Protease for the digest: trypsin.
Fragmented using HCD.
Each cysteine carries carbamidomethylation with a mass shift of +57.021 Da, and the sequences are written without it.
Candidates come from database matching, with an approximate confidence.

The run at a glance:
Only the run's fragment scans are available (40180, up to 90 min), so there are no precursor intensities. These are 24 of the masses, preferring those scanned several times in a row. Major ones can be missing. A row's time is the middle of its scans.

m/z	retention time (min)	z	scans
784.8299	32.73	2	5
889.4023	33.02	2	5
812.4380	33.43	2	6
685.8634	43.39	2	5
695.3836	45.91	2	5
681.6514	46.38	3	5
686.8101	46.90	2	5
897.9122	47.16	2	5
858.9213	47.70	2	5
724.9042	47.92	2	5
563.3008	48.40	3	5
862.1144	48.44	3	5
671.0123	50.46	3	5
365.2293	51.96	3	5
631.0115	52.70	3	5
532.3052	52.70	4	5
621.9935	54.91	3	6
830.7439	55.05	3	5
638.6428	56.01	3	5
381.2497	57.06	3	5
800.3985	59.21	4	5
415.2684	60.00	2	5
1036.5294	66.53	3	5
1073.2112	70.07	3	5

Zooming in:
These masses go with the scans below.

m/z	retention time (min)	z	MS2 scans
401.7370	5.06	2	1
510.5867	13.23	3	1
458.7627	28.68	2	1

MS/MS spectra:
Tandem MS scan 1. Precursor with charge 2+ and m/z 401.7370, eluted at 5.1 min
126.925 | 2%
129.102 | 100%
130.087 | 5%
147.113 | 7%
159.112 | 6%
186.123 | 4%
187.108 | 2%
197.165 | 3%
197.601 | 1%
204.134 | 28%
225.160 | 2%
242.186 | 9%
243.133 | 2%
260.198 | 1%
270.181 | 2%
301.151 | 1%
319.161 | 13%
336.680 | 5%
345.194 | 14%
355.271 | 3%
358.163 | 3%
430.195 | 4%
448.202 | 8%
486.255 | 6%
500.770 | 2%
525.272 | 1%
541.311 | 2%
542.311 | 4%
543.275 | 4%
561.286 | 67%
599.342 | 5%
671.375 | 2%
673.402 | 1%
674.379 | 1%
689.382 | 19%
Annotated peaks: y1 +K (147.113) | y2 +G (204.134) | y4 +DE (448.202) | y5 +L (561.286) | y6 +K (689.382) | y6++ (345.194) | b2 +LK (242.186) | b3 +L (355.271) | b5 +DE (599.342) | y1-H2O (129.102) | y1-NH3 (130.087) | y2-H2O (186.123) | y2-NH3 (187.108) | y4-H2O (430.195) | y5-H2O (543.275) | y6-H2O (671.375) | y6-NH3++ (336.680) | b2-NH3 (225.160) | internal-LDE (358.163) | internal-KLDE (486.255)
Ranking:
1. LKLDEGK: unlikely, 20%
2. KIIEDGK: unlikely, 15%
3. KLIEDGK: unlikely, 15%
4. KILEDGK: unlikely, 15%

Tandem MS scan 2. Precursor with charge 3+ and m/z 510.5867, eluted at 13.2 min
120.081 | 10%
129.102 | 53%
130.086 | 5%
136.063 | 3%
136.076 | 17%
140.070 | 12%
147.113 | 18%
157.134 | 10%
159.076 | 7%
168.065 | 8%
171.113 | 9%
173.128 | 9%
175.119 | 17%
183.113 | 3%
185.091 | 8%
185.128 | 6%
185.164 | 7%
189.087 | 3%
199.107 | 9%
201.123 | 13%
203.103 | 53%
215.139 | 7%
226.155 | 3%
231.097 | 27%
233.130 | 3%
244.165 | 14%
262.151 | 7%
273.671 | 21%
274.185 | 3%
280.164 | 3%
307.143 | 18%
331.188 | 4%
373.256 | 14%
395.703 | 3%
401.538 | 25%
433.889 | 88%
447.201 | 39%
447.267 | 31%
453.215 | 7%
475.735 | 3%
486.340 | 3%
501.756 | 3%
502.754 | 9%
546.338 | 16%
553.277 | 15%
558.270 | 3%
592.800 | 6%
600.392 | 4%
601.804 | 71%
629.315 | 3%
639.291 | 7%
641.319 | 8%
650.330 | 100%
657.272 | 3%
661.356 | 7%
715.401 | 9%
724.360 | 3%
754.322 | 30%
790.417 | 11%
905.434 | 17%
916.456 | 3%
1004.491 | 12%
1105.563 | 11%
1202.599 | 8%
Annotated peaks: y1 +R (175.119) | y2 +S (262.151) | y4 +GK (447.267) | y5 +V (546.338) | y5++ (273.671) | y6 +D (661.356) | y6++ (331.188) | y7 +E (790.417) | y7++ (395.703) | y8 +D (905.434) | y8++ (453.215) | y9 +V (1004.491) | y9++ (502.754) | y10 +T (1105.563) | y10++ (553.277) | y11 +P (1202.599) | y11++ (601.804) | y11+++ (401.538) | y12++ +P (650.330) | y12+++ (433.889) | b2 +TE (231.097) | y11-H2O++ (592.800) | y12-H2O++ (641.319) | a2 (203.103) | internal-PT-CO (171.113) | internal-TV-CO (173.128) | internal-TV-H2O (183.113) | internal-PT (199.107) | internal-TV (201.123) | internal-PTVDED (657.272)
Ranking:
1. TEPPTVDEDVGKSR: confident, 99%

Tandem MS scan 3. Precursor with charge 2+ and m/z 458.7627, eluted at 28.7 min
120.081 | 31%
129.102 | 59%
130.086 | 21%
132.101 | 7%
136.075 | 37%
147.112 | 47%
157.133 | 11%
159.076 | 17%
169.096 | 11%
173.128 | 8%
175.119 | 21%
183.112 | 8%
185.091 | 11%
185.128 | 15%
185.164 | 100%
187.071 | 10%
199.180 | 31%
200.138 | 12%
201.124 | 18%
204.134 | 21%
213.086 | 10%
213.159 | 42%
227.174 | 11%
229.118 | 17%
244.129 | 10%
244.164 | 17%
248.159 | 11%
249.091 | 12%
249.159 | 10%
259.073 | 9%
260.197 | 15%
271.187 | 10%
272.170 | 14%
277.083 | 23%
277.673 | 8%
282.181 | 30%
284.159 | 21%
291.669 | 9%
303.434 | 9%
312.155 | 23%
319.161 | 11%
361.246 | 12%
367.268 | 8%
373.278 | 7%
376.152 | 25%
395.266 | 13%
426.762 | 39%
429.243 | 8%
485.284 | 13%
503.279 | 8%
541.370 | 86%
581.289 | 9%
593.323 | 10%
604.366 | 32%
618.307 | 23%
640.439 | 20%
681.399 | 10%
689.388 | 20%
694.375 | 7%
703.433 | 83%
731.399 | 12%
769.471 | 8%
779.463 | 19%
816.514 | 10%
Annotated peaks: y1 +K (147.112) | y2 +I (260.197) | y3 +L (373.278) | y5 +PA (541.370) | y5++ (271.187) | y6 +V (640.439) | y7 +E (769.471) | b2 +M[Oxidation]E (277.083) | b3 +V (376.152) | y1-H2O (129.102) | y1-NH3 (130.086) | b2-CH4SO (213.086) | b2-H2O (259.073) | b3-CH4SO (312.155) | b6-CH4SO (593.323) | a2 (249.091) | precursor-CH4SO++ (426.762) | internal-PAL (282.181) | internal-PALI (395.266)
Ranking:
1. M[Oxidation]EVPALIK: confident, 99%

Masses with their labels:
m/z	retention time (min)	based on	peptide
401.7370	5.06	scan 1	LKLDEGK (only a guess)
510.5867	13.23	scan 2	TEPPTVDEDVGKSR
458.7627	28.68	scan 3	M[Oxidation]EVPALIK